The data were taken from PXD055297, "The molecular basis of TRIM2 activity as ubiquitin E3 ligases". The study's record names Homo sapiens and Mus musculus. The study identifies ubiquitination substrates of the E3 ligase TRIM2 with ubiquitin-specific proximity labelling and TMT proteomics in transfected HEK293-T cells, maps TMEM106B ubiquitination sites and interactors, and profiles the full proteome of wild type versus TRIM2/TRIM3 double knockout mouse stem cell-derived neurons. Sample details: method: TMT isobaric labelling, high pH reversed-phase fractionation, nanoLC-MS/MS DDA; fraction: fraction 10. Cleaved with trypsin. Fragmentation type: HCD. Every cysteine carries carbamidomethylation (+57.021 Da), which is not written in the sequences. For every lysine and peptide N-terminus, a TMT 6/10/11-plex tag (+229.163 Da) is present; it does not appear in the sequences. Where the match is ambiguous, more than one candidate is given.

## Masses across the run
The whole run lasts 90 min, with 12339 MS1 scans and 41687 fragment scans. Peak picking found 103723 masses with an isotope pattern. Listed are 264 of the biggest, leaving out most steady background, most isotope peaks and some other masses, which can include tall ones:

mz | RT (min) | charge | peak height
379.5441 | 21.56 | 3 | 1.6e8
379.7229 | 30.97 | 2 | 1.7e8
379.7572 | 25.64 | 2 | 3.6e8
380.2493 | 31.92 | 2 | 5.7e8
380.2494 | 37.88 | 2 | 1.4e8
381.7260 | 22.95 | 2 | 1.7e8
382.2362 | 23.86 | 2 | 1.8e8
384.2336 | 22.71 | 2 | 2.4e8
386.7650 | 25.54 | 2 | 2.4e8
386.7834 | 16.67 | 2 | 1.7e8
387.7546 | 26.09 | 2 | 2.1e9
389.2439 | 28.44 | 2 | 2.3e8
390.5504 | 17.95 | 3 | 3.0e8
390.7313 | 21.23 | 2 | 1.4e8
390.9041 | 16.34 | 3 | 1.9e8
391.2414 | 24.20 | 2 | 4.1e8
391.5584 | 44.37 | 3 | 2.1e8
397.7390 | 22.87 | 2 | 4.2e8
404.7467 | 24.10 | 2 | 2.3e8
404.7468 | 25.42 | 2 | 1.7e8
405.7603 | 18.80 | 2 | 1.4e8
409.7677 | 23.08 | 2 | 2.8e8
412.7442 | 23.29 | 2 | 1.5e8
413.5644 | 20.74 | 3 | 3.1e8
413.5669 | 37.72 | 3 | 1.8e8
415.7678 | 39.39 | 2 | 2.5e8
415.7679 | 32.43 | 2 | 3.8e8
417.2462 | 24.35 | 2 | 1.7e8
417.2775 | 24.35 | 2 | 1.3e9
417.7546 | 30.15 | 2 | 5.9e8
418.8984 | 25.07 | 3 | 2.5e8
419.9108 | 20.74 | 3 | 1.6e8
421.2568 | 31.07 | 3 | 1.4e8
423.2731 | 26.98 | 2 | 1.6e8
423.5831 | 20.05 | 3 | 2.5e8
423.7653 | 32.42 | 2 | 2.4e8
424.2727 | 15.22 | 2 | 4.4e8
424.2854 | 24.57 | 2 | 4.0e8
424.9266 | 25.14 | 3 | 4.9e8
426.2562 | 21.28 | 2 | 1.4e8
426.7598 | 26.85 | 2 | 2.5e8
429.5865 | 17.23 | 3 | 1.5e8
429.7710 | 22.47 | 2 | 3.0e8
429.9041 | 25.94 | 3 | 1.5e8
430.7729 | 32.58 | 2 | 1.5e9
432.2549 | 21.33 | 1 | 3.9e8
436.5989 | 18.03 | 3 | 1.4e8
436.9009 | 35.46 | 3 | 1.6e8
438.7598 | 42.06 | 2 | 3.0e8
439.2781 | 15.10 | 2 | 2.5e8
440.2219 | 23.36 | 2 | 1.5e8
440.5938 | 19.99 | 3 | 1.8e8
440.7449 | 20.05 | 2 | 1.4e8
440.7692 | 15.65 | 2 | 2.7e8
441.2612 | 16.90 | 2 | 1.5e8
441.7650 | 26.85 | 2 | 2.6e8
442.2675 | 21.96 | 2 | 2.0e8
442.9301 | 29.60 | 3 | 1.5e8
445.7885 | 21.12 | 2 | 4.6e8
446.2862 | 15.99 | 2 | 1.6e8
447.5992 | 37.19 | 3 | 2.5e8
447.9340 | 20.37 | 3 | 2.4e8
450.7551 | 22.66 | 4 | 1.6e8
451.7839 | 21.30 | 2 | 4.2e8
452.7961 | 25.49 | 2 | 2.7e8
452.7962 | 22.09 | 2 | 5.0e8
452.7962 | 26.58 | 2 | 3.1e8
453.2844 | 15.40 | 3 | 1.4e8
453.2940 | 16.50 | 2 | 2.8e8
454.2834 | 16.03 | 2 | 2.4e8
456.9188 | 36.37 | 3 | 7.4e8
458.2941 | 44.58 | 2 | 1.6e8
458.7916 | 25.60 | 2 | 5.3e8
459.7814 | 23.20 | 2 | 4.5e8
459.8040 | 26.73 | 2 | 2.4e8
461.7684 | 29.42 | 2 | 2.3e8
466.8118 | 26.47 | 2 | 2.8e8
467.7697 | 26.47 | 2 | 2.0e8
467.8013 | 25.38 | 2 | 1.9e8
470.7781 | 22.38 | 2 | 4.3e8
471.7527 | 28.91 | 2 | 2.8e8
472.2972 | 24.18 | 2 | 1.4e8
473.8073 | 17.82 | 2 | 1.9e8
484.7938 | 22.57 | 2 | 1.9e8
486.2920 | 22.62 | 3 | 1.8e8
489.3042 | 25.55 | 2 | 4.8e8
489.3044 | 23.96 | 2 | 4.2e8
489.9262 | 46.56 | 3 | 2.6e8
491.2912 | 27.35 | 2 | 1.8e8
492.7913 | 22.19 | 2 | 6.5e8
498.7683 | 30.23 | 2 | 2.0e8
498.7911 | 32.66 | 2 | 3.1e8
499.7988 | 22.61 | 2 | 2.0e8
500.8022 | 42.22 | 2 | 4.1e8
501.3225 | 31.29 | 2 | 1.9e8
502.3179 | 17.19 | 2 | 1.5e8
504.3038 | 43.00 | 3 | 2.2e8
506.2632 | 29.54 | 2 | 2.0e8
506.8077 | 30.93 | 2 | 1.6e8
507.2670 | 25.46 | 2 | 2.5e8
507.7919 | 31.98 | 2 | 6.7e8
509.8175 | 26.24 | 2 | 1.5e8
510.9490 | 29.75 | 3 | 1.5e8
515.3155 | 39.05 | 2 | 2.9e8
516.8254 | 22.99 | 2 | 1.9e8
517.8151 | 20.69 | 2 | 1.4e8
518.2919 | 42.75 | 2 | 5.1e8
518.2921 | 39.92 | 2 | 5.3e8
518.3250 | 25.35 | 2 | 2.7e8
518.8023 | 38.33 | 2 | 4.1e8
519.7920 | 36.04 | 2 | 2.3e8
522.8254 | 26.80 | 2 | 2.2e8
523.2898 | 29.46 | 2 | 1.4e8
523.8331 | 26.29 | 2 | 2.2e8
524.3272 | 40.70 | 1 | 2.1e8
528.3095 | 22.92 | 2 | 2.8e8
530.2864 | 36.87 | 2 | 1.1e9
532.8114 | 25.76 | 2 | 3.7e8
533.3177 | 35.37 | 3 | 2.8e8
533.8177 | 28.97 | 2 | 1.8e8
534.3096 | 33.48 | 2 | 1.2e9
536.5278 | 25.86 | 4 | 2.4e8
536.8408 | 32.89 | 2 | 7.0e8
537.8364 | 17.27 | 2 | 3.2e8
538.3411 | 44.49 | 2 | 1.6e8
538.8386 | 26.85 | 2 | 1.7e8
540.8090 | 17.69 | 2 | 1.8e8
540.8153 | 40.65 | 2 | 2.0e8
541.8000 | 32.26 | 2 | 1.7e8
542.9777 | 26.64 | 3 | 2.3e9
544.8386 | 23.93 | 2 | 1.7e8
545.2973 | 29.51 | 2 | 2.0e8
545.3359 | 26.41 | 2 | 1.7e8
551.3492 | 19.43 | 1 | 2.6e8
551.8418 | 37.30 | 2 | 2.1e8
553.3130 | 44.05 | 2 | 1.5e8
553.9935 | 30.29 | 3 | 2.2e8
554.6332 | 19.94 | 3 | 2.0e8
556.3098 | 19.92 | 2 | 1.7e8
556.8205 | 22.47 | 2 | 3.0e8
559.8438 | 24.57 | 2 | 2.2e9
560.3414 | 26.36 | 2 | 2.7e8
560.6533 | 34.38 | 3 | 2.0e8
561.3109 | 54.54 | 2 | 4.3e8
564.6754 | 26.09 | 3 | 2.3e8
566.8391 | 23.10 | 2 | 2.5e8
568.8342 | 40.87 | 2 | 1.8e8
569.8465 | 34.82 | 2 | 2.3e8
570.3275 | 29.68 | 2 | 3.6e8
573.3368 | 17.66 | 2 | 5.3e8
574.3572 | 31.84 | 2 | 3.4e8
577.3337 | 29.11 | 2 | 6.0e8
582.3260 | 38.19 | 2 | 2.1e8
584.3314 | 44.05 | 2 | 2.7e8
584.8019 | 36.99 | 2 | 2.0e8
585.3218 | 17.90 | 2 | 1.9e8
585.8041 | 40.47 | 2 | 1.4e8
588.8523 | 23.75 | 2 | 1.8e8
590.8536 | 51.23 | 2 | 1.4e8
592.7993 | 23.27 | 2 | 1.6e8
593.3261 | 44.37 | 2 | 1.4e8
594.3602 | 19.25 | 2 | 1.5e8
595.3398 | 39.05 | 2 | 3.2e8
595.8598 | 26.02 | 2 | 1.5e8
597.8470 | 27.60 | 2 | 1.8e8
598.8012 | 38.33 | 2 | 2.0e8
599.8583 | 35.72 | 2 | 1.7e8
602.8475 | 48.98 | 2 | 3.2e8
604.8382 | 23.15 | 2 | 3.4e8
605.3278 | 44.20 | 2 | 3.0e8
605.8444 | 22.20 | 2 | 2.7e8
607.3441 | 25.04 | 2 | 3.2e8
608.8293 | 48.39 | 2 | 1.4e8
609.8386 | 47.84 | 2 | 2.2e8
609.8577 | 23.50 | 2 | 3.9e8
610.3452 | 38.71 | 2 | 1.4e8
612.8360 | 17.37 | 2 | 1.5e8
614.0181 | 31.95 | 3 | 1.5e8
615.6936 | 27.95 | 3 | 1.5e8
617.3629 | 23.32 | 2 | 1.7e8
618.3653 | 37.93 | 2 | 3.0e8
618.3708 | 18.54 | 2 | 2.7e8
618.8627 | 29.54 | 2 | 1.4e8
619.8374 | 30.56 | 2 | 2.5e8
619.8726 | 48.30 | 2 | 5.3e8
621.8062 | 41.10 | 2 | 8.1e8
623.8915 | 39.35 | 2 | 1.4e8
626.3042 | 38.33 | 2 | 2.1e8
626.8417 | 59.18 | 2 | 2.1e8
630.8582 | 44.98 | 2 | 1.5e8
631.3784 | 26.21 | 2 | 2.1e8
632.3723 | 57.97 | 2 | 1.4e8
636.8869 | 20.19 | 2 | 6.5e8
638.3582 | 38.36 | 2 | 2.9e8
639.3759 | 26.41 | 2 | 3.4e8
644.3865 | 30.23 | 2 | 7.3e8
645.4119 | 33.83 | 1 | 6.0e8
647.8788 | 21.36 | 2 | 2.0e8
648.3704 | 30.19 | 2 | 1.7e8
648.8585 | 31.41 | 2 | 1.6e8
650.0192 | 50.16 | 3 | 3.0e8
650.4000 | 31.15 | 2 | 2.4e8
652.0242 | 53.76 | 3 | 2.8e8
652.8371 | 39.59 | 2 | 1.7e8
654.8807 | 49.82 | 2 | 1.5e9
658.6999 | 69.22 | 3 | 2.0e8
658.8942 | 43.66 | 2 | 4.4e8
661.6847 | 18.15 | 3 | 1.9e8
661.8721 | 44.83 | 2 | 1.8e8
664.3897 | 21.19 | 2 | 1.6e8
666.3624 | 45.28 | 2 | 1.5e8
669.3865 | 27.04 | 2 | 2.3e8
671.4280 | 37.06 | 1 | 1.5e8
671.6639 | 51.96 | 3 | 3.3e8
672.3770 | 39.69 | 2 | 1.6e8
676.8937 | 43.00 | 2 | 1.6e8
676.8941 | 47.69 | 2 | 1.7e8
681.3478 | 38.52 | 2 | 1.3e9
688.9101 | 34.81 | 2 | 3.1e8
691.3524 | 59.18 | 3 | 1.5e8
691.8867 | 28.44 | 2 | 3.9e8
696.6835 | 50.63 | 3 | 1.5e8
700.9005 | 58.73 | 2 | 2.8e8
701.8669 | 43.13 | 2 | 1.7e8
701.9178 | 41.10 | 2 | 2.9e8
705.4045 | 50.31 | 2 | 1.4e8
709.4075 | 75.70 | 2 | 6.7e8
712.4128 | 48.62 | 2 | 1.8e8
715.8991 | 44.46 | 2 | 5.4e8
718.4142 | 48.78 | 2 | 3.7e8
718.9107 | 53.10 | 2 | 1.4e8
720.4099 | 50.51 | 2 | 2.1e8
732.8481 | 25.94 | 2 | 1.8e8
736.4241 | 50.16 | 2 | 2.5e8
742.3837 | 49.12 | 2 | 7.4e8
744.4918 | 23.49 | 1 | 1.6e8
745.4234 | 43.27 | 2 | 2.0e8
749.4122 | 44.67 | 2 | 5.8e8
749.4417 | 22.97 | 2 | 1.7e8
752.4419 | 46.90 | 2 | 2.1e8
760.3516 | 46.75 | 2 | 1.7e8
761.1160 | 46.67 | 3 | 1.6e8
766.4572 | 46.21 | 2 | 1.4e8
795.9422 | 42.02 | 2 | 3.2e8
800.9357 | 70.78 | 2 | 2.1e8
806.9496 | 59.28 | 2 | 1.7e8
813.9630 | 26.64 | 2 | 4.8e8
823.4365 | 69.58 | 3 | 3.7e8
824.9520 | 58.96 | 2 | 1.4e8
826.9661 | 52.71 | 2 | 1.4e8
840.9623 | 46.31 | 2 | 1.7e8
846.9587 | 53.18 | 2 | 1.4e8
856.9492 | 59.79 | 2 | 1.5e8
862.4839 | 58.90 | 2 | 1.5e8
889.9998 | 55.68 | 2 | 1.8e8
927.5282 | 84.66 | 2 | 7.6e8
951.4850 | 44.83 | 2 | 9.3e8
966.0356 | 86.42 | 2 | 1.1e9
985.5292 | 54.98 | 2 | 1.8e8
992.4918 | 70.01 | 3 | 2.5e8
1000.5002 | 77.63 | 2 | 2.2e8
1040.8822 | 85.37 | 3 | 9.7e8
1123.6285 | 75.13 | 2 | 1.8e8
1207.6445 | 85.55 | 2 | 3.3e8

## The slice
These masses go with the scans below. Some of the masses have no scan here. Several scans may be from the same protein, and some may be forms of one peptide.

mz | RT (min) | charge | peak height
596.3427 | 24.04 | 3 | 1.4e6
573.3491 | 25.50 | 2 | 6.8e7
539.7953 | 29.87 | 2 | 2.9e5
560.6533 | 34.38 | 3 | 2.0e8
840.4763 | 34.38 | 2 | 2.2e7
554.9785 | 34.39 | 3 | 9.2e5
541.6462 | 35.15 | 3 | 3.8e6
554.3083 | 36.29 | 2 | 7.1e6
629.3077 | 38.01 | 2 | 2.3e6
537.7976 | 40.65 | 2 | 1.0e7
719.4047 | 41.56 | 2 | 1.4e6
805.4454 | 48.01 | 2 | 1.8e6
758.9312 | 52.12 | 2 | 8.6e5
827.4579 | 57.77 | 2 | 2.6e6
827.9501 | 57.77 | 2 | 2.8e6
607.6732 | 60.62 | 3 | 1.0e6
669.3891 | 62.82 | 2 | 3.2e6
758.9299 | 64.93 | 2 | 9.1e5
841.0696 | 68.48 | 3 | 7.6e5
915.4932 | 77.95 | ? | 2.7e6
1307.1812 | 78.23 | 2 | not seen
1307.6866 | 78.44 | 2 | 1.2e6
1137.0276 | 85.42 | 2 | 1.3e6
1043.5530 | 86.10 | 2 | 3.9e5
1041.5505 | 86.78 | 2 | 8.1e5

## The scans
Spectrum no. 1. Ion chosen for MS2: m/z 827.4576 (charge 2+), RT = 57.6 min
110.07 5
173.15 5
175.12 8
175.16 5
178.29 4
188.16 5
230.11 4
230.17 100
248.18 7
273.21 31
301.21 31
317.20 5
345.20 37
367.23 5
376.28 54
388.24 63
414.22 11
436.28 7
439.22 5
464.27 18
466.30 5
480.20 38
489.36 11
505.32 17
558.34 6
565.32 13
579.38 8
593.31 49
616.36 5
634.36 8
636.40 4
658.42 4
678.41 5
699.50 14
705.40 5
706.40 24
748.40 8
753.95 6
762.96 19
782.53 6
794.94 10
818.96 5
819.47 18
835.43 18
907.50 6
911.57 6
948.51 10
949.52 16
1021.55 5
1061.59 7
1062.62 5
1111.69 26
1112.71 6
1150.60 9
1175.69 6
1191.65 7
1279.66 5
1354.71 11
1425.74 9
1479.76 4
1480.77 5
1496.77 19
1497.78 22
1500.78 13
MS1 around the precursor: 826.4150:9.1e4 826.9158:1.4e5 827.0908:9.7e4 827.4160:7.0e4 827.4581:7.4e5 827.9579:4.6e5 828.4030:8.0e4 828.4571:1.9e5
Peak annotations:
230.17: tag ion
273.21: a1
301.21: b1
376.28: y1
436.28: a2
464.27: b2
505.32: y2
565.32: a3
593.31: b3
634.36: y3
678.41: a4
706.40: b4
748.40: y4
835.43: y5
948.51: y6
1061.59: y7
Candidate: AYEILSNEEK (0.99)
Source protein: DnaJ homolog subfamily C member 16 (Dnajc16, Q80TN4)

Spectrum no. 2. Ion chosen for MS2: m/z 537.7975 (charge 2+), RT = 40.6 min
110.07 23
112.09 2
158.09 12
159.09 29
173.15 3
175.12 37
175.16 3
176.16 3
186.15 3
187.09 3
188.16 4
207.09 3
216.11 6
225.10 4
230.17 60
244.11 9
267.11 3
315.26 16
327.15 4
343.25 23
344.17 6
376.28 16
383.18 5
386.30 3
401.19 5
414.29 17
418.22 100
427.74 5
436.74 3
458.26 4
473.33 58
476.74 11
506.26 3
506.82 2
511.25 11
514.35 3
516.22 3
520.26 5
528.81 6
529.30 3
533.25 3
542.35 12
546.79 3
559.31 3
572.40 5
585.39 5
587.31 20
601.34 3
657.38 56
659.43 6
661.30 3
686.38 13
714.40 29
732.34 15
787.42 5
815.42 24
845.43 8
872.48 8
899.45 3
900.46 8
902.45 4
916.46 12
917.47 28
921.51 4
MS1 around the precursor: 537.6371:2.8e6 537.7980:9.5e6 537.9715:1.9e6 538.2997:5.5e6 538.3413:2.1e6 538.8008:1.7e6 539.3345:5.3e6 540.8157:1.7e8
Peak annotations:
112.09: R-NH3 immonium
158.09: y1-NH3
159.09: W immonium
175.12: y1
216.11: internal GW-CO
230.17: tag ion
244.11: internal GW
315.26: a1
343.25: b1
344.17: y2-NH3
386.30: a2
401.19: y3-NH3
414.29: b2
418.22: y3
514.35: a3
516.22: y4-NH3
533.25: y4
542.35: b3
657.38: b4
661.30: y5
714.40: b5
732.34: y6
Candidate: LAQDGWR (0.99)
Source protein: Alpha-N-acetylgalactosaminidase (Naga, Q9QWR8)

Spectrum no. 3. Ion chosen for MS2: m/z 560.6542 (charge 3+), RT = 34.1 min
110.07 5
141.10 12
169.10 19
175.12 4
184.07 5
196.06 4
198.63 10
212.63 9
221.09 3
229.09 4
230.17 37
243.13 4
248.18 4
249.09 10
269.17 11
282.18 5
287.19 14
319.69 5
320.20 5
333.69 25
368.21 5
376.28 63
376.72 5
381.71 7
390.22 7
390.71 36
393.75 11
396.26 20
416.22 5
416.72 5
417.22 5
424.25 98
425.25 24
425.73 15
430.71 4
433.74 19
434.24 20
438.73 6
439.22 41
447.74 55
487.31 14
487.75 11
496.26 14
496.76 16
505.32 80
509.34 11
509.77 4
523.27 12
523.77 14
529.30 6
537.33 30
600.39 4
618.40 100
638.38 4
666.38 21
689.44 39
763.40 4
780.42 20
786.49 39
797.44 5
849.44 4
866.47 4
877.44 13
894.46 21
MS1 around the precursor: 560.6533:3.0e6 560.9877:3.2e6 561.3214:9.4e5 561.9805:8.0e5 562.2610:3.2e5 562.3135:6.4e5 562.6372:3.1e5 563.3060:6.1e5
Peak annotations:
110.07: H immonium
141.10: internal PA-CO
169.10: internal PA
212.63: b2++
229.09: internal NN
230.17: tag ion
243.13: internal LE
269.17: b3++
282.18: internal PAL
287.19: b1
333.69: b4++
376.28: y1
381.71: b5-H2O++
390.71: b5++
393.75: y5++
396.26: a2
424.25: b2
438.73: b6-H2O++
439.22: b6-NH3++
447.74: b6++
487.31: y2-H2O
487.75: b7-NH3++
496.26: b7++
496.76: b7++ 13C
505.32: y2
509.34: a3
523.27: b8-NH3++
523.77: b8-NH3++ 13C
537.33: b3
600.39: y3-H2O
618.40: y3
638.38: a4
666.38: b4
689.44: y4
763.40: b5-NH3
780.42: b5
786.49: y5
866.47: a6
877.44: b6-NH3
894.46: b6
Candidate: GHLENNPALEK (0.99)
Source protein: Large ribosomal subunit protein uL10 (Rplp0, P14869) (or a close relative)

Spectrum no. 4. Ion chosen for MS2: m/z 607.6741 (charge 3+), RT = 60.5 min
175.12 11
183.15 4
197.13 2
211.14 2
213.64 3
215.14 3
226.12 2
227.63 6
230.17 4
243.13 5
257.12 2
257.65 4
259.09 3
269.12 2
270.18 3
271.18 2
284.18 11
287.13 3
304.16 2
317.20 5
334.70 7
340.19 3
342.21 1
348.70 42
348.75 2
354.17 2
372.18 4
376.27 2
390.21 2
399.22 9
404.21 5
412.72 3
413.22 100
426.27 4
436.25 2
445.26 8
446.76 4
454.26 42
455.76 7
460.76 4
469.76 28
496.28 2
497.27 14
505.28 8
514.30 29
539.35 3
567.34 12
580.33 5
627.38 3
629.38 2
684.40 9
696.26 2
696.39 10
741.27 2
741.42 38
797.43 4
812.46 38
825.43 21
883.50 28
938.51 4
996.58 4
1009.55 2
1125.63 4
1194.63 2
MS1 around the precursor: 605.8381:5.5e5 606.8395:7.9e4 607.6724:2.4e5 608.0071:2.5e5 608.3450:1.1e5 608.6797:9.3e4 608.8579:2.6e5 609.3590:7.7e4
Peak annotations:
175.12: y1
183.15: internal IP-CO
211.14: internal IP
215.14: internal LE-CO
227.63: b2++
230.17: tag ion
243.13: internal LE
257.12: internal AAGG
257.65: y4++
259.09: internal EE
284.18: b3++
287.13: y2-NH3
304.16: y2
317.20: b1
340.19: internal PIE
348.70: b4++
354.17: internal LEE-H2O
372.18: internal LEE
404.21: b5-H2O++
413.22: b5++
426.27: a2
436.25: b2-H2O
454.26: b2
460.76: b6-H2O++
469.76: b6++
497.27: y4-NH3
505.28: b7++
514.30: y4
539.35: a3
567.34: b3
627.38: y5
684.40: y6
696.39: b4
741.42: y7
797.43: a5
812.46: y8
825.43: b5
883.50: y9
938.51: b6
996.58: y10
1009.55: b7
1125.63: y11
1194.63: b10
Candidate: SHLEELAAGGIPIER (0.99)
Source protein: Isoform E of Tuberin (Tsc2, Q61037-6) (or a close relative)

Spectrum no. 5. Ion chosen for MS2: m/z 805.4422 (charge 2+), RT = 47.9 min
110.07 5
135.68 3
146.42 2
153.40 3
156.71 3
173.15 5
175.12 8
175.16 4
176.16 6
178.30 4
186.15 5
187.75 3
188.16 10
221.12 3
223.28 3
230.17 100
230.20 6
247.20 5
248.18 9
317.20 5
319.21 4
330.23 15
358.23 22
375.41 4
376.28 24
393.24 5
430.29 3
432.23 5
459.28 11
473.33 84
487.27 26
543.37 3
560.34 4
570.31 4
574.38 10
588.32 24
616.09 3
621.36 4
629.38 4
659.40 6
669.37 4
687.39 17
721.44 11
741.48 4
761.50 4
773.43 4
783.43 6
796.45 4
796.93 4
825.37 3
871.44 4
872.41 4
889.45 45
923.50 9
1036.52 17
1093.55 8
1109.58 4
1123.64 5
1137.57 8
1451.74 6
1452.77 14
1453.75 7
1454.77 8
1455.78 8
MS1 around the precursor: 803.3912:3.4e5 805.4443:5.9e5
Peak annotations:
230.17: tag ion
330.23: a1
358.23: b1
376.28: y1
459.28: a2
473.33: y2
487.27: b2
570.31: b3-H2O
574.38: y3
588.32: b3
659.40: a4
669.37: b4-H2O
687.39: b4
721.44: y4
796.45: parent-H2O++
796.93: parent-NH3++
871.44: b6-H2O
889.45: b6
923.50: y6
1036.52: b7
1137.57: b8
Candidate: QETVSDFTPK (0.99)
Source protein: Pre-mRNA-processing factor 40 homolog A (Prpf40a, Q9R1C7)

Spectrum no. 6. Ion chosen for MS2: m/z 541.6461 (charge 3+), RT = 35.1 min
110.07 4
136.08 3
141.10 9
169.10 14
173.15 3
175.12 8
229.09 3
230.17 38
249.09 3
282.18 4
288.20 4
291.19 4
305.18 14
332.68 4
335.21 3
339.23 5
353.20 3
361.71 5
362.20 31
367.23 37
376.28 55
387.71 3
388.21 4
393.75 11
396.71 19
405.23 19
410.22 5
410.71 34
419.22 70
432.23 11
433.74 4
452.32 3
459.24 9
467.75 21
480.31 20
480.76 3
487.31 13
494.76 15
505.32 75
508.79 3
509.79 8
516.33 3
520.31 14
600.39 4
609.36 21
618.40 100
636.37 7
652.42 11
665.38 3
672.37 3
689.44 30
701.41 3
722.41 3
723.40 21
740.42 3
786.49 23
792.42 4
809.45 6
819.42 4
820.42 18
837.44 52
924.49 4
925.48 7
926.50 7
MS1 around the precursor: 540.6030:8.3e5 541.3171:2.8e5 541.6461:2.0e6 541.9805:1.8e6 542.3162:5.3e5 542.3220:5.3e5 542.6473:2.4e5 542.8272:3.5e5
Against scan 3, the neutral mass is about 57.02 Da lighter. The peaks in common include that scan's y1, y2, y3, y4, y5 and y5++. Moved by the same mass, divided by the ion's charge: that scan's b2 to 367.23 (b1 here), b3 to 480.31 (b2 here), b4 to 609.36 (b3 here), b4++ to 305.18 (b3++ here), b5 to 723.40 (b4 here).
Peak annotations:
110.07: H immonium
141.10: internal PA-CO
169.10: internal PA
229.09: internal NN
230.17: tag ion
282.18: internal PAL
305.18: b3++
339.23: a1
362.20: b4++
367.23: b1
376.28: y1
393.75: y5++
410.22: b5-H2O++
410.71: b5-NH3++
419.22: b5++
452.32: a2
459.24: b6-NH3++
467.75: b6++
480.31: b2
487.31: y2-H2O
494.76: b7-NH3++
505.32: y2
600.39: y3-H2O
609.36: b3
618.40: y3
689.44: y4
723.40: b4
786.49: y5
809.45: a5
819.42: b5-H2O
820.42: b5-NH3
837.44: b5
Candidate: HLENNPALEK (0.99)
Source protein: Large ribosomal subunit protein uL10 (Rplp0, P14869) (or a close relative)

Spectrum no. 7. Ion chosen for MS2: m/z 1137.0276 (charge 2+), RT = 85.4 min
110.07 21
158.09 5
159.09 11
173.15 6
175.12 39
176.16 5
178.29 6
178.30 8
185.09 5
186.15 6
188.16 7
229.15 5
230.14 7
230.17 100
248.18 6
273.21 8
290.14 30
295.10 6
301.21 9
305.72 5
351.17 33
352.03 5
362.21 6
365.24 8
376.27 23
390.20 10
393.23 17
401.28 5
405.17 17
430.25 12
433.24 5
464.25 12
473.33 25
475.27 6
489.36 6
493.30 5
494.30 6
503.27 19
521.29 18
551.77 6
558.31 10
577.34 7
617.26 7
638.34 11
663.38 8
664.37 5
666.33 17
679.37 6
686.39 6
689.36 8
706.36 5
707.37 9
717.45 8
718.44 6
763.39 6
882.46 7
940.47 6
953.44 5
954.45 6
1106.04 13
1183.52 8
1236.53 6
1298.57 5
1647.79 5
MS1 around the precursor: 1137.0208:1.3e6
Peak annotations:
158.09: y1-NH3
159.09: W immonium
175.12: y1
230.17: tag ion
273.21: a1
301.21: b1
430.25: b2
558.31: b3
689.36: y6
1298.57: b9
Candidate: AEQM[Oxidation]FGEMEVWNAISER at M+1 (0.35) / AEQMFGEM[Oxidation]EVWNAISER at M+1 (0.20)
Localization is not certain.
Source protein: Pre-mRNA-processing factor 40 homolog A (Prpf40a, Q9R1C7), if the peptide is right

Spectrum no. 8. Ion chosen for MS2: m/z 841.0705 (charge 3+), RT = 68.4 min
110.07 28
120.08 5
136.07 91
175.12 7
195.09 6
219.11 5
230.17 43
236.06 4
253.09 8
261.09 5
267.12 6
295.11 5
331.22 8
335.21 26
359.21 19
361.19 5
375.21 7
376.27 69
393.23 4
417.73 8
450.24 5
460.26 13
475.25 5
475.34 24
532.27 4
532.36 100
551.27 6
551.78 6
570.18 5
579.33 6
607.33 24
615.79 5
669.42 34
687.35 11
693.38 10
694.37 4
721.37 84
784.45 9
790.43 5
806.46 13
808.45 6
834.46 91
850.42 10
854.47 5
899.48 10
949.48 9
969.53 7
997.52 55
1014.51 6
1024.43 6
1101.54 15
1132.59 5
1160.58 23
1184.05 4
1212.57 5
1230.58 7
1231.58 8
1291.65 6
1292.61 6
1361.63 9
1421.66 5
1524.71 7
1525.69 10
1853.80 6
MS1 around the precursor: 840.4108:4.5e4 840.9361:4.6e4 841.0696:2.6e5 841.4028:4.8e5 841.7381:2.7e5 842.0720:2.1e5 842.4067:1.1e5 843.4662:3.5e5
Peak annotations:
110.07: H immonium
120.08: F immonium
136.07: Y immonium
195.09: internal HG
230.17: tag ion
253.09: internal DH
261.09: internal ME
267.12: internal YM-CO
295.11: internal YM
331.22: a1
335.21: y4++
359.21: b1
376.27: y1
450.24: y6++
460.26: b2
475.34: y2
532.36: y3
551.27: y8++
551.78: y8++ 13C
579.33: a3
607.33: b3
615.79: y9++
669.42: y4
693.38: a4
721.37: b4
784.45: y5
806.46: a5
834.46: b5
899.48: y6
969.53: a6
997.52: b6
1014.51: y7
1101.54: y8
1132.59: a7
1160.58: b7
1212.57: y9-H2O
1230.58: y9
1231.58: y9 13C
1361.63: y10
Candidate: ETFNLYYMESDDDHGVK (0.99)
Source protein: Ephrin type-A receptor 3 (EPHA3, P29320, Homo sapiens)

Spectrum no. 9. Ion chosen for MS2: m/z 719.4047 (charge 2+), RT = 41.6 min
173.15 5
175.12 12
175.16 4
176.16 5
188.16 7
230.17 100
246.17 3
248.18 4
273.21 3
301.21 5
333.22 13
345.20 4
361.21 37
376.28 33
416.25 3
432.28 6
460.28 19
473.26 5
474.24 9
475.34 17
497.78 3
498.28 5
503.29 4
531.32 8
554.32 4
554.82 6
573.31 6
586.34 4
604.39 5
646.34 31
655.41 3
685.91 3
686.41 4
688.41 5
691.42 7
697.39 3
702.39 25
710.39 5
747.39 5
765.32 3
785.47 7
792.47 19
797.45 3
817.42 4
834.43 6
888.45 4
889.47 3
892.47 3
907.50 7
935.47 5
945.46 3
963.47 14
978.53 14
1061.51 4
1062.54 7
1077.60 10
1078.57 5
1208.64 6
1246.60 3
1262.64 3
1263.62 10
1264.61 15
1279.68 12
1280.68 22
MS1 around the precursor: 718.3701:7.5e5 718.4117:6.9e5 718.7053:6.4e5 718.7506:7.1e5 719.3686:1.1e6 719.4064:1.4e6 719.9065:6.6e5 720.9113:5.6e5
Peak annotations:
230.17: tag ion
333.22: a1
361.21: b1
376.28: y1
432.28: a2
460.28: b2
475.34: y2
531.32: b3
604.39: y3
646.34: b4
691.42: y4
710.39: parent-H2O++
747.39: b5
792.47: y5
834.43: b6
907.50: y6
935.47: a7
945.46: b7-H2O
963.47: b7
978.53: y7
1062.54: b8
1077.60: y8
Candidate: MVADTSEVK (0.99)
Source protein: Putative nucleotidyltransferase MAB21L1 (Mab21l1, O70299)

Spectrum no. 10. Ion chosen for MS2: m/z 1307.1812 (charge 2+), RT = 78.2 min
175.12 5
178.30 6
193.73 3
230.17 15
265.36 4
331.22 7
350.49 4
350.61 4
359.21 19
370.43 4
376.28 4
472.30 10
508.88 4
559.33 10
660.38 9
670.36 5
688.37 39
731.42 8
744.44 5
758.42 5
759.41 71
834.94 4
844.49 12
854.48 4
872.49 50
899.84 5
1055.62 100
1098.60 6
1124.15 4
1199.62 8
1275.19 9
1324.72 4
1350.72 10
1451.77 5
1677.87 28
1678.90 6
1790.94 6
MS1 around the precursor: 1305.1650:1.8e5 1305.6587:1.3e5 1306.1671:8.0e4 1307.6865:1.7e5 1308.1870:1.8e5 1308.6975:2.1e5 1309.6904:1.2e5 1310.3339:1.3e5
Peak annotations:
175.12: y1
230.17: tag ion
331.22: a1
359.21: b1
472.30: b2
559.33: b3
660.38: a4
670.36: b4-H2O
688.37: b4
731.42: a5
744.44: y8
759.41: b5
844.49: a6
854.48: b6-H2O
872.49: b6
1055.62: y11
1199.62: b9
1275.19: parent-CH4SO++
1677.87: y17-CH4SO
Candidate: ELSEALPETPM[Oxidation]DPITGVGVVASR (0.99)
Source protein: Multivesicular body subunit 12B (Mvb12b, Q6KAU4)

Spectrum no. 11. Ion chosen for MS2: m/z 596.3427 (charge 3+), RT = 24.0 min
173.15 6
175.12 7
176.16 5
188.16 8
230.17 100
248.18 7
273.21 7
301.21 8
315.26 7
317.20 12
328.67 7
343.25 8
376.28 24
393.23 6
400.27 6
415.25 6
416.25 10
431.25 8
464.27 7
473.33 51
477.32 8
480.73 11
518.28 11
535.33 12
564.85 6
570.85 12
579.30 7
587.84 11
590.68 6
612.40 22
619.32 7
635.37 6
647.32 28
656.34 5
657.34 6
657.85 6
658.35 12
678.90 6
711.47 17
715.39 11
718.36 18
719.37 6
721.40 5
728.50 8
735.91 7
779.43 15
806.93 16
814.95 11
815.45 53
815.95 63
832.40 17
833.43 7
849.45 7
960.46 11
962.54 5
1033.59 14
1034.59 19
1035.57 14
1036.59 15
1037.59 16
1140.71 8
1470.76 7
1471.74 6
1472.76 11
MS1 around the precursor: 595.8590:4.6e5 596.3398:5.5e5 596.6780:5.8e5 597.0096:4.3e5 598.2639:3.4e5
Peak annotations:
230.17: tag ion
317.20: b1
376.28: y1
431.25: b2
473.33: y2
518.28: b3
570.85: y8++
612.40: y3-NH3
619.32: a4
635.37: y9++
647.32: b4
657.85: b10++
678.90: y10++
711.47: y4-NH3
718.36: b5
728.50: y4
735.91: y11++
832.40: b6
960.46: b7
1140.71: y8
Candidate: SNSEANQVVRPK (0.99)
Source protein: E3 ubiquitin-protein ligase UBR3 (Ubr3, Q5U430)

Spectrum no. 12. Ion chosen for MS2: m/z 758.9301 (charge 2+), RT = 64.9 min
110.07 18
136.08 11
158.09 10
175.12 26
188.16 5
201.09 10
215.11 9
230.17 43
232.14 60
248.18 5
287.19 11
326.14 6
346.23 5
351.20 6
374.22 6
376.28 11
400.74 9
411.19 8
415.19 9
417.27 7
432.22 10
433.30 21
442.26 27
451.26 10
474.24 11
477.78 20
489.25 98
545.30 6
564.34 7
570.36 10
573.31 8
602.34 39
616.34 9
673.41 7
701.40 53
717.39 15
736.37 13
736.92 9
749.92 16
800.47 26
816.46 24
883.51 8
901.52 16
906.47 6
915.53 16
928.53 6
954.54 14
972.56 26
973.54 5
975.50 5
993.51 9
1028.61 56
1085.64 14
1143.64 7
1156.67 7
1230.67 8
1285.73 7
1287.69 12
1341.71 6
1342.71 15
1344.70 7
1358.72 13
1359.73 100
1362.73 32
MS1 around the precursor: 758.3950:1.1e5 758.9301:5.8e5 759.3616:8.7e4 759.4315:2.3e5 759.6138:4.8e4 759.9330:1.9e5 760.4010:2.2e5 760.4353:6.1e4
Peak annotations:
158.09: y1-NH3
175.12: y1
230.17: tag ion
287.19: b1
346.23: a2
374.22: b2
602.34: b4
673.41: a5
701.40: b5
749.92: parent-H2O++
816.46: y7
915.53: b7
1143.64: y10
1230.67: y11
Candidate: GSLDVTLTQPTR (0.50) / GSDLVTLTQPTR (0.45)
The peaks leave doubt about the order of one residue pair.
Source protein: Pleckstrin homology domain-containing family H member 3 (Plekhh3, Q8VCE9), if the peptide is right

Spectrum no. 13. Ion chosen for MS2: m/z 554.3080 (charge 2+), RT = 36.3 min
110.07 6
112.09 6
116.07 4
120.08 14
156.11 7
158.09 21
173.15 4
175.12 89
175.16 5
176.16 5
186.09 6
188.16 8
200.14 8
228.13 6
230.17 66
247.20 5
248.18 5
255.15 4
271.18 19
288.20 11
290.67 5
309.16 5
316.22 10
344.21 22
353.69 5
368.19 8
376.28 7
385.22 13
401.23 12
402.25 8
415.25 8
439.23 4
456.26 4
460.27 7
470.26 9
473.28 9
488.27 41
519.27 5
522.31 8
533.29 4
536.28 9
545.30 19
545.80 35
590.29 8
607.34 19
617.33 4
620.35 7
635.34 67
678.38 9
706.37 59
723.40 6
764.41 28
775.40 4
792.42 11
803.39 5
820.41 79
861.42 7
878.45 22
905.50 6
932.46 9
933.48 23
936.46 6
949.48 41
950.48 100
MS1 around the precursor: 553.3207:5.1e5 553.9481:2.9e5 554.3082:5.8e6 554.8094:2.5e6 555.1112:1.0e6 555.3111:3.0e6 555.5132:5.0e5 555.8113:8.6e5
Peak annotations:
112.09: R-NH3 immonium
120.08: F immonium
158.09: y1-NH3
175.12: y1
186.09: internal AN
200.14: internal NL-CO
228.13: internal NL
230.17: tag ion
271.18: y2-NH3
288.20: y2
316.22: a1
344.21: b1
385.22: y3-NH3
401.23: b2
402.25: y3
456.26: y4-NH3
460.27: a3
470.26: b3-H2O
473.28: y4
488.27: b3
545.30: parent-H2O++
545.80: parent-NH3++
607.34: a4
617.33: b4-H2O
620.35: y5
635.34: b4
678.38: a5
706.37: b5
764.41: y7
792.42: a6
803.39: b6-NH3
820.41: b6
Candidate: NGSFANLR (0.99)
Source protein: Spermine synthase (Sms, P97355)

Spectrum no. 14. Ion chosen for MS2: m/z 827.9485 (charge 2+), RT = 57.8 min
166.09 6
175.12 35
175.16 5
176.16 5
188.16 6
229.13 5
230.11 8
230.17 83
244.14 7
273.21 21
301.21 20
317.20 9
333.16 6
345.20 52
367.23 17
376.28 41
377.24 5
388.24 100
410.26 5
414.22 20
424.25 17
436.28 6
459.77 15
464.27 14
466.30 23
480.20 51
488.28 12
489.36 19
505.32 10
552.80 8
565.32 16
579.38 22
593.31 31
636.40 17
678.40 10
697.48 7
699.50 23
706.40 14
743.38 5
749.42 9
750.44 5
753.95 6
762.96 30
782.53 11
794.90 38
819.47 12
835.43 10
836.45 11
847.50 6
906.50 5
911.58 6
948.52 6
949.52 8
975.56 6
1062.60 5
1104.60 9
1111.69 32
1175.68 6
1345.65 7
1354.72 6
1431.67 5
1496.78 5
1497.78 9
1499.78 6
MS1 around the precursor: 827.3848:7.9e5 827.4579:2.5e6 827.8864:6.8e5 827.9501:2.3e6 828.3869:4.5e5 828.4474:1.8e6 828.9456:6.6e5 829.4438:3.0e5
Peak annotations:
230.17: tag ion
273.21: a1
301.21: b1
376.28: y1
436.28: a2
464.27: b2
505.32: y2
565.32: a3
593.31: b3
678.40: a4
706.40: b4
835.43: y5
836.45: y5 13C
948.52: y6
949.52: y6 13C
Candidate: AYEILSNEEK at M+1 (0.45) / AYEILSN[Deamidated]EEK (0.40)
Deamidation and a 13C precursor both add about 1 Da.
Source protein: DnaJ homolog subfamily C member 16 (Dnajc16, Q80TN4), if the peptide is right

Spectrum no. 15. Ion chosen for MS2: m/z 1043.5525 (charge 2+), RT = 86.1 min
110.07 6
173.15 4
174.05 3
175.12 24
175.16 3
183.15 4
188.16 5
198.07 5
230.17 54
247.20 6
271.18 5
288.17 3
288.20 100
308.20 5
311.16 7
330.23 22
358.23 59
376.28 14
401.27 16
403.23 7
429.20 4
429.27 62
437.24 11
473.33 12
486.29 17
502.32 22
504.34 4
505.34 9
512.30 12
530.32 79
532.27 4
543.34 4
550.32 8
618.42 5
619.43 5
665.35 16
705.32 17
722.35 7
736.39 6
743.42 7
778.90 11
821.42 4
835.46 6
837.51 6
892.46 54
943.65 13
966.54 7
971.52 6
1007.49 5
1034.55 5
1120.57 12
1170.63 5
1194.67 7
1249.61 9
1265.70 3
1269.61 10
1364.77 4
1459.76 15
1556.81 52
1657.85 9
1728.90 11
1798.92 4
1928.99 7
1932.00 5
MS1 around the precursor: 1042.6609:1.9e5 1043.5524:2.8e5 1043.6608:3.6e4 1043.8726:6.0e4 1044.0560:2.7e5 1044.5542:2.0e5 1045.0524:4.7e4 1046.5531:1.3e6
Peak annotations:
175.12: y1
230.17: tag ion
271.18: y2-NH3
288.20: y2
308.20: internal PPI
330.23: a1
358.23: b1
401.27: a2
403.23: y3
429.20: internal ELDA
429.27: b2
437.24: internal PPIE
502.32: a3
512.30: b3-H2O
530.32: b3
532.27: y4
550.32: internal PPIEL
665.35: internal PPIELD
705.32: y5-NH3
722.35: y5
778.90: y13++
821.42: y6
837.51: b6
892.46: y7
966.54: b7
1007.49: y8
1034.55: parent-H2O++
1120.57: y9
1194.67: b9
1249.61: y10
1265.70: b10
1364.77: b11
1459.76: y12
1556.81: y13
1657.85: y14
1728.90: y15
1798.92: b14
Candidate: QATPPIELDAVW[Trp->Kynurenin]EDIR (0.90)
Source protein: Pre-mRNA-processing factor 40 homolog A (Prpf40a, Q9R1C7)

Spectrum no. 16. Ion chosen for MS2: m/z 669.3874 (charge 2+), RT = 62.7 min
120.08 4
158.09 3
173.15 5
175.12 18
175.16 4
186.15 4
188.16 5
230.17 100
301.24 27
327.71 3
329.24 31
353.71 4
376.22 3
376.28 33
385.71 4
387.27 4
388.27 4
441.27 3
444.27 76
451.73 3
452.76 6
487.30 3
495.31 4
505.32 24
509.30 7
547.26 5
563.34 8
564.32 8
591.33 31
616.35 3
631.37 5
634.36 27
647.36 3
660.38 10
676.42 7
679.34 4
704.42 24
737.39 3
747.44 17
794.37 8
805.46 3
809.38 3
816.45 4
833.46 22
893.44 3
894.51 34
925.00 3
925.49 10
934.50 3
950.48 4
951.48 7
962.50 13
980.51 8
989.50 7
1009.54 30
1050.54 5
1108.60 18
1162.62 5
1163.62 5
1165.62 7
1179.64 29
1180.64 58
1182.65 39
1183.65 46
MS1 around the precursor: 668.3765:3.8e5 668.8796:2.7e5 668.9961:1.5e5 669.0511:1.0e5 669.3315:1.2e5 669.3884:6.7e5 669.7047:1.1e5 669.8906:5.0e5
Peak annotations:
120.08: F immonium
230.17: tag ion
301.24: a1
329.24: b1
376.28: y1
444.27: b2
487.30: y2-H2O
505.32: y2
563.34: a3
591.33: b3
616.35: y3-H2O
634.36: y3
660.38: parent-H2O++
676.42: a4
704.42: b4
747.44: y4
805.46: a5
833.46: b5
894.51: y5
962.50: b6
1009.54: y6
Candidate: VDFIEEK (0.99)
Source protein: Large ribosomal subunit protein mL39 (Mrpl39, Q9JKF7)

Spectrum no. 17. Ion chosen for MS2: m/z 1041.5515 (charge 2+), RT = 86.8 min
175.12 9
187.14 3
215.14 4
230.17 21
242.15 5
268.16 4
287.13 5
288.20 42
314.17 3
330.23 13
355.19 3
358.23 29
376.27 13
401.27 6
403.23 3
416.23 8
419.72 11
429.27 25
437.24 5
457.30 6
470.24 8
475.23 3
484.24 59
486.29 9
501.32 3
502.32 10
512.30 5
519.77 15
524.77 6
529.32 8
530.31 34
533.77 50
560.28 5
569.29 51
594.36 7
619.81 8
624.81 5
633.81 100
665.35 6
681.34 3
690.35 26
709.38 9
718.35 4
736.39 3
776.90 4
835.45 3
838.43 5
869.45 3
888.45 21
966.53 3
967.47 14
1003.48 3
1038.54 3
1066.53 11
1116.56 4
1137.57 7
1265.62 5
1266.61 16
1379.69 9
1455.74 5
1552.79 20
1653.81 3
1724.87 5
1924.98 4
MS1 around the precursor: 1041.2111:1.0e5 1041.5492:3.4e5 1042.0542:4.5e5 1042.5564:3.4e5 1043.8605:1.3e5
Compared with scan 15, the neutral mass is about 4.00 Da lighter. The peaks in common include scan 15's b1, b2, b3, y1, y2 and y3. Moved by the same mass: that scan's y5 to 718.35, y7 to 888.45, y8 to 1003.48, y12 to 1455.74, y13 to 1552.79.
Peak annotations:
175.12: y1
230.17: tag ion
288.20: y2
330.23: a1
358.23: b1
401.27: a2
403.23: y3
429.27: b2
437.24: internal PPIE
502.32: a3
512.30: b3-H2O
530.31: b3
665.35: internal PPIELD
718.35: y5
776.90: y13++
888.45: y7
1003.48: y8
1455.74: y12
1552.79: y13
1724.87: y15
Candidate: QATPPIELDAVWEDIR (0.99)
Source protein: Pre-mRNA-processing factor 40 homolog A (Prpf40a, Q9R1C7)

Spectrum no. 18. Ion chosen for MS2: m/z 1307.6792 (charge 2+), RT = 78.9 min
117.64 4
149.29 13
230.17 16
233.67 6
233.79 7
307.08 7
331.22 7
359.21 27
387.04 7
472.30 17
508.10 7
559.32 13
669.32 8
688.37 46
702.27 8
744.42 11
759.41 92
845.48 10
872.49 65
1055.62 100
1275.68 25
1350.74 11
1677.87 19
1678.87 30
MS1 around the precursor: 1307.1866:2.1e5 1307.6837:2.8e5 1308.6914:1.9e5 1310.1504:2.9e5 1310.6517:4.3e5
Peak annotations:
230.17: tag ion
331.22: a1
359.21: b1
472.30: b2
559.32: b3
688.37: b4
744.42: y8
759.41: b5
845.48: y9
872.49: b6
1055.62: y11
1350.74: y14-CH4SO
1677.87: y17-CH4SO
1678.87: y17-CH4SO 13C
Candidate: ELSEALPETPM[Oxidation]DPITGVGVVASR at M+1 (0.85)
Source protein: Multivesicular body subunit 12B (Mvb12b, Q6KAU4)

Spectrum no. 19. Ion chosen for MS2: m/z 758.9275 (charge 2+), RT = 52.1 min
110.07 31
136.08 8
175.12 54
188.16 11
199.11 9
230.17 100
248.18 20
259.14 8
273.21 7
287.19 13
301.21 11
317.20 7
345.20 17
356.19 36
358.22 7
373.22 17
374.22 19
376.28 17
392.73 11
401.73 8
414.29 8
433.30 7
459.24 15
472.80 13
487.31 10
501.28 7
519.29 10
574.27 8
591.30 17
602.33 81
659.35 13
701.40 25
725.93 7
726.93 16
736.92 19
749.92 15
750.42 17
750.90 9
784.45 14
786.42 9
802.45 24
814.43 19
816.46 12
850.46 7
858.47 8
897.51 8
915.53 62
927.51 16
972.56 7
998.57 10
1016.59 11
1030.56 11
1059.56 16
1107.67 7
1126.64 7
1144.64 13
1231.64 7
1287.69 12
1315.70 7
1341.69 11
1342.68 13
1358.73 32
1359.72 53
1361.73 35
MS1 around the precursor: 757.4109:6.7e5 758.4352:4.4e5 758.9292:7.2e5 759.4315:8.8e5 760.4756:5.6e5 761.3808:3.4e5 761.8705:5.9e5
Peak annotations:
175.12: y1
199.11: internal PT
230.17: tag ion
259.14: y2-NH3
287.19: b1
356.19: y3-NH3
373.22: y3
374.22: b2
487.31: b3
501.28: y4
602.33: b4
701.40: b5
749.92: parent-H2O++
750.42: parent-NH3++
784.45: b6-H2O
802.45: b6
816.46: y7
897.51: b7-H2O
915.53: b7
998.57: b8-H2O
1016.59: b8
1030.56: y9
1126.64: b9-H2O
1144.64: b9
Candidate: GSLDVTLTQPTR (0.99)
Source protein: Pleckstrin homology domain-containing family H member 3 (Plekhh3, Q8VCE9)

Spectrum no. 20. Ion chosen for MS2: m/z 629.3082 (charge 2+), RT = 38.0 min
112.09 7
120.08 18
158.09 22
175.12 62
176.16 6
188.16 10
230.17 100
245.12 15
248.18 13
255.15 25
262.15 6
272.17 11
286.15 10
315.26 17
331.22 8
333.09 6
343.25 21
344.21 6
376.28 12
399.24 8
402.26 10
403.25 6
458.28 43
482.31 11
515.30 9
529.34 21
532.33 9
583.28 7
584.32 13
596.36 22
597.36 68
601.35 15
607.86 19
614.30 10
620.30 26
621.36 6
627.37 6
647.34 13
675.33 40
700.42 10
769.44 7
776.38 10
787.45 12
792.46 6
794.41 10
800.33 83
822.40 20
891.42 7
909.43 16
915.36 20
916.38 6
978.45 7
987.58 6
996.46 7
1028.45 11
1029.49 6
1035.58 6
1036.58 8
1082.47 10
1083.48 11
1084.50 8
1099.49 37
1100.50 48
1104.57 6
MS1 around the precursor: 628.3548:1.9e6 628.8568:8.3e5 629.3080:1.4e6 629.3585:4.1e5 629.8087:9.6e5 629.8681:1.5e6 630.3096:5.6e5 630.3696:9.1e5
Peak annotations:
112.09: R-NH3 immonium
120.08: F immonium
158.09: y1-NH3
175.12: y1
230.17: tag ion
245.12: y2-NH3
262.15: y2
315.26: a1
333.09: internal DGC
343.25: b1
458.28: b2
515.30: b3
583.28: y5
620.30: parent-H2O++
647.34: a4
675.33: b4
794.41: a5
800.33: y7
822.40: b5
891.42: b6-H2O
909.43: b6
915.36: y8
978.45: b7-H2O
996.46: b7
Candidate: LDGCFSSSR (0.99)
Source protein: Alpha-N-acetylgalactosaminidase (Naga, Q9QWR8)

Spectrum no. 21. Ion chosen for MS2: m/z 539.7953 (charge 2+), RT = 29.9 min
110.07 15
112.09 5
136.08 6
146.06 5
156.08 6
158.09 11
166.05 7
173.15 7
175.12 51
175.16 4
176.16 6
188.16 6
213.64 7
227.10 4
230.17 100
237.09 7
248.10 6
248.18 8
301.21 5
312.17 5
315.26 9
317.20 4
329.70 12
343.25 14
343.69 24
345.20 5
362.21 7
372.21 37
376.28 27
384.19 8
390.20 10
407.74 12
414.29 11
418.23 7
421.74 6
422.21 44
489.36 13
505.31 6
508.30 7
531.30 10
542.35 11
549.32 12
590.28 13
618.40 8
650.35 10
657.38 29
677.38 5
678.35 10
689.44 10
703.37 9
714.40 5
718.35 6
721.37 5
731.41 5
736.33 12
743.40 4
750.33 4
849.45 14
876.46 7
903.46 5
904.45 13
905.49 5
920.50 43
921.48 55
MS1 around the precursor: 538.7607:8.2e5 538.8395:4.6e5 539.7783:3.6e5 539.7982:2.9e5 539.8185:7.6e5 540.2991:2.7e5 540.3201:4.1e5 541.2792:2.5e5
Compared with scan 2, this peptide measures about 4.00 Da heavier. The peaks in common include that scan's b1, b2, b3, b4, b5 and y1. Moved by the same mass: that scan's y3 to 422.21, y6 to 736.33.
Peak annotations:
112.09: R-NH3 immonium
158.09: y1-NH3
175.12: y1
230.17: tag ion
315.26: a1
343.25: b1
414.29: b2
422.21: y3
542.35: b3
657.38: b4
714.40: b5
736.33: y6
Candidate: LAQDGW[Trp->Kynurenin]R (0.90)
Source protein: Alpha-N-acetylgalactosaminidase (Naga, Q9QWR8)

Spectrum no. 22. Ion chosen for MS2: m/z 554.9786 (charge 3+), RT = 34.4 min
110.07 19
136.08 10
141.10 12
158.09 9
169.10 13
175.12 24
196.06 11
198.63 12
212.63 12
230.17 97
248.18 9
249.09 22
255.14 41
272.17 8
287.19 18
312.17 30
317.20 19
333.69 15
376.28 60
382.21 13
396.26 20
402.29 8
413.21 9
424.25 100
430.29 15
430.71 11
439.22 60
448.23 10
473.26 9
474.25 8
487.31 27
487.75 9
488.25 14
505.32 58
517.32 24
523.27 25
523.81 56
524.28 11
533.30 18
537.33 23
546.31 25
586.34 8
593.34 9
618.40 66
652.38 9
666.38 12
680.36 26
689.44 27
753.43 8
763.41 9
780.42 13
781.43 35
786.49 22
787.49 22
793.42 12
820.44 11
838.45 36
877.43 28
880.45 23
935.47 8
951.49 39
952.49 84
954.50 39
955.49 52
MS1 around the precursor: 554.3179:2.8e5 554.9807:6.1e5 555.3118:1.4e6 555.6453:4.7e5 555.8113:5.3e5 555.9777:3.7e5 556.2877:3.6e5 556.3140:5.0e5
Against scan 3, this peptide measures about 17.03 Da lighter. Recurring here: scan 3's b4, b4++, b5, y1, y2, y3, y4 and y5. Moved by the same mass, divided by the ion's charge: that scan's b6 to 877.43, b6++ to 439.22, b7++ to 487.75.
Peak annotations:
110.07: H immonium
141.10: internal PA-CO
169.10: internal PA
212.63: b2++
230.17: tag ion
287.19: b1
333.69: b4++
376.28: y1
396.26: a2
424.25: b2
430.71: b6-NH3++
439.22: b6++
487.31: y2-H2O
487.75: b7++
505.32: y2
523.27: b8++
537.33: b3
618.40: y3
666.38: b4
680.36: y10-NH3++
689.44: y4
780.42: b5
786.49: y5
787.49: y5 13C
877.43: b6
Candidate: GHLENN[Ammonia-loss]PALEK (0.85) / GHLEN[Ammonia-loss]NPALEK (0.05)
Localization is not certain.
Source protein: Large ribosomal subunit protein uL10 (Rplp0, P14869) (or a close relative)

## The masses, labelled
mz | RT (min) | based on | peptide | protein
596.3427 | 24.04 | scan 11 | SNSEANQVVRPK | Ubr3
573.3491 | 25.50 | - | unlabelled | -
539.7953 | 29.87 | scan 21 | LAQDGW[Trp->Kynurenin]R | Naga
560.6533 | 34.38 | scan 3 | GHLENNPALEK | Rplp0 (or a close relative)
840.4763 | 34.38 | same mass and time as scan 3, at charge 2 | GHLENNPALEK | Rplp0 (or a close relative)
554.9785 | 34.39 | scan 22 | GHLENN[Ammonia-loss]PALEK (site uncertain) | Rplp0 (or a close relative)
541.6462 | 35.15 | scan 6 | HLENNPALEK | Rplp0 (or a close relative)
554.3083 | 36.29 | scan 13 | NGSFANLR | Sms
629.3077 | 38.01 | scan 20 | LDGCFSSSR | Naga
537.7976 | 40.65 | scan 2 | LAQDGWR | Naga
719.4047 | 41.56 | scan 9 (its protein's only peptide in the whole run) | MVADTSEVK | Mab21l1 (rests on one peptide)
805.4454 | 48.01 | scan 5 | QETVSDFTPK | Prpf40a
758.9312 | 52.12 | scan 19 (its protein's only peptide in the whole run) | GSLDVTLTQPTR | Plekhh3 (rests on one peptide)
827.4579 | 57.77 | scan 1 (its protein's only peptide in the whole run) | AYEILSNEEK | Dnajc16 (rests on one peptide)
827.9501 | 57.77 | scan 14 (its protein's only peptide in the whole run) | AYEILSNEEK at M+1 (only a guess) | Dnajc16, if the peptide is right (rests on one peptide)
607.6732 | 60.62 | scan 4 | SHLEELAAGGIPIER | Tsc2 (or a close relative)
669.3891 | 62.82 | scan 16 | VDFIEEK | Mrpl39
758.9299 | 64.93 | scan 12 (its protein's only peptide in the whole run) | GSLDVTLTQPTR (uncertain) | Plekhh3, if the peptide is right (rests on one peptide)
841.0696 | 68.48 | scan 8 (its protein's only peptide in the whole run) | ETFNLYYMESDDDHGVK | EPHA3 (rests on one peptide)
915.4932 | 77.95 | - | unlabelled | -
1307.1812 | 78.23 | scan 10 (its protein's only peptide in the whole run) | ELSEALPETPM[Oxidation]DPITGVGVVASR | Mvb12b (rests on one peptide)
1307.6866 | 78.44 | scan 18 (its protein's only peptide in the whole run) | ELSEALPETPM[Oxidation]DPITGVGVVASR at M+1 | Mvb12b (rests on one peptide)
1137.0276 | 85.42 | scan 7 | AEQM[Oxidation]FGEMEVWNAISER at M+1 (only a guess) | Prpf40a, if the peptide is right
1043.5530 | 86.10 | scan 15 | QATPPIELDAVW[Trp->Kynurenin]EDIR | Prpf40a
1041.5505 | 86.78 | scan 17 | QATPPIELDAVWEDIR | Prpf40a

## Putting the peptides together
- Scans 2, 20 and 21: 2 peptides of Alpha-N-acetylgalactosaminidase (Naga, Q9QWR8). These scans cover residues 62-68 and 155-163 of its 415 residues.
- Scans 3, 6 and 22: 2 peptides of Large ribosomal subunit protein uL10 (Rplp0, P14869). These scans cover residues 67-77 of its 317 residues. Each could also come from a close relative.
- Scans 5, 15 and 17: 2 peptides of Pre-mRNA-processing factor 40 homolog A (Prpf40a, Q9R1C7). These scans cover residues 362-371 and 752-767 of its 953 residues. Scan 7 may belong here too.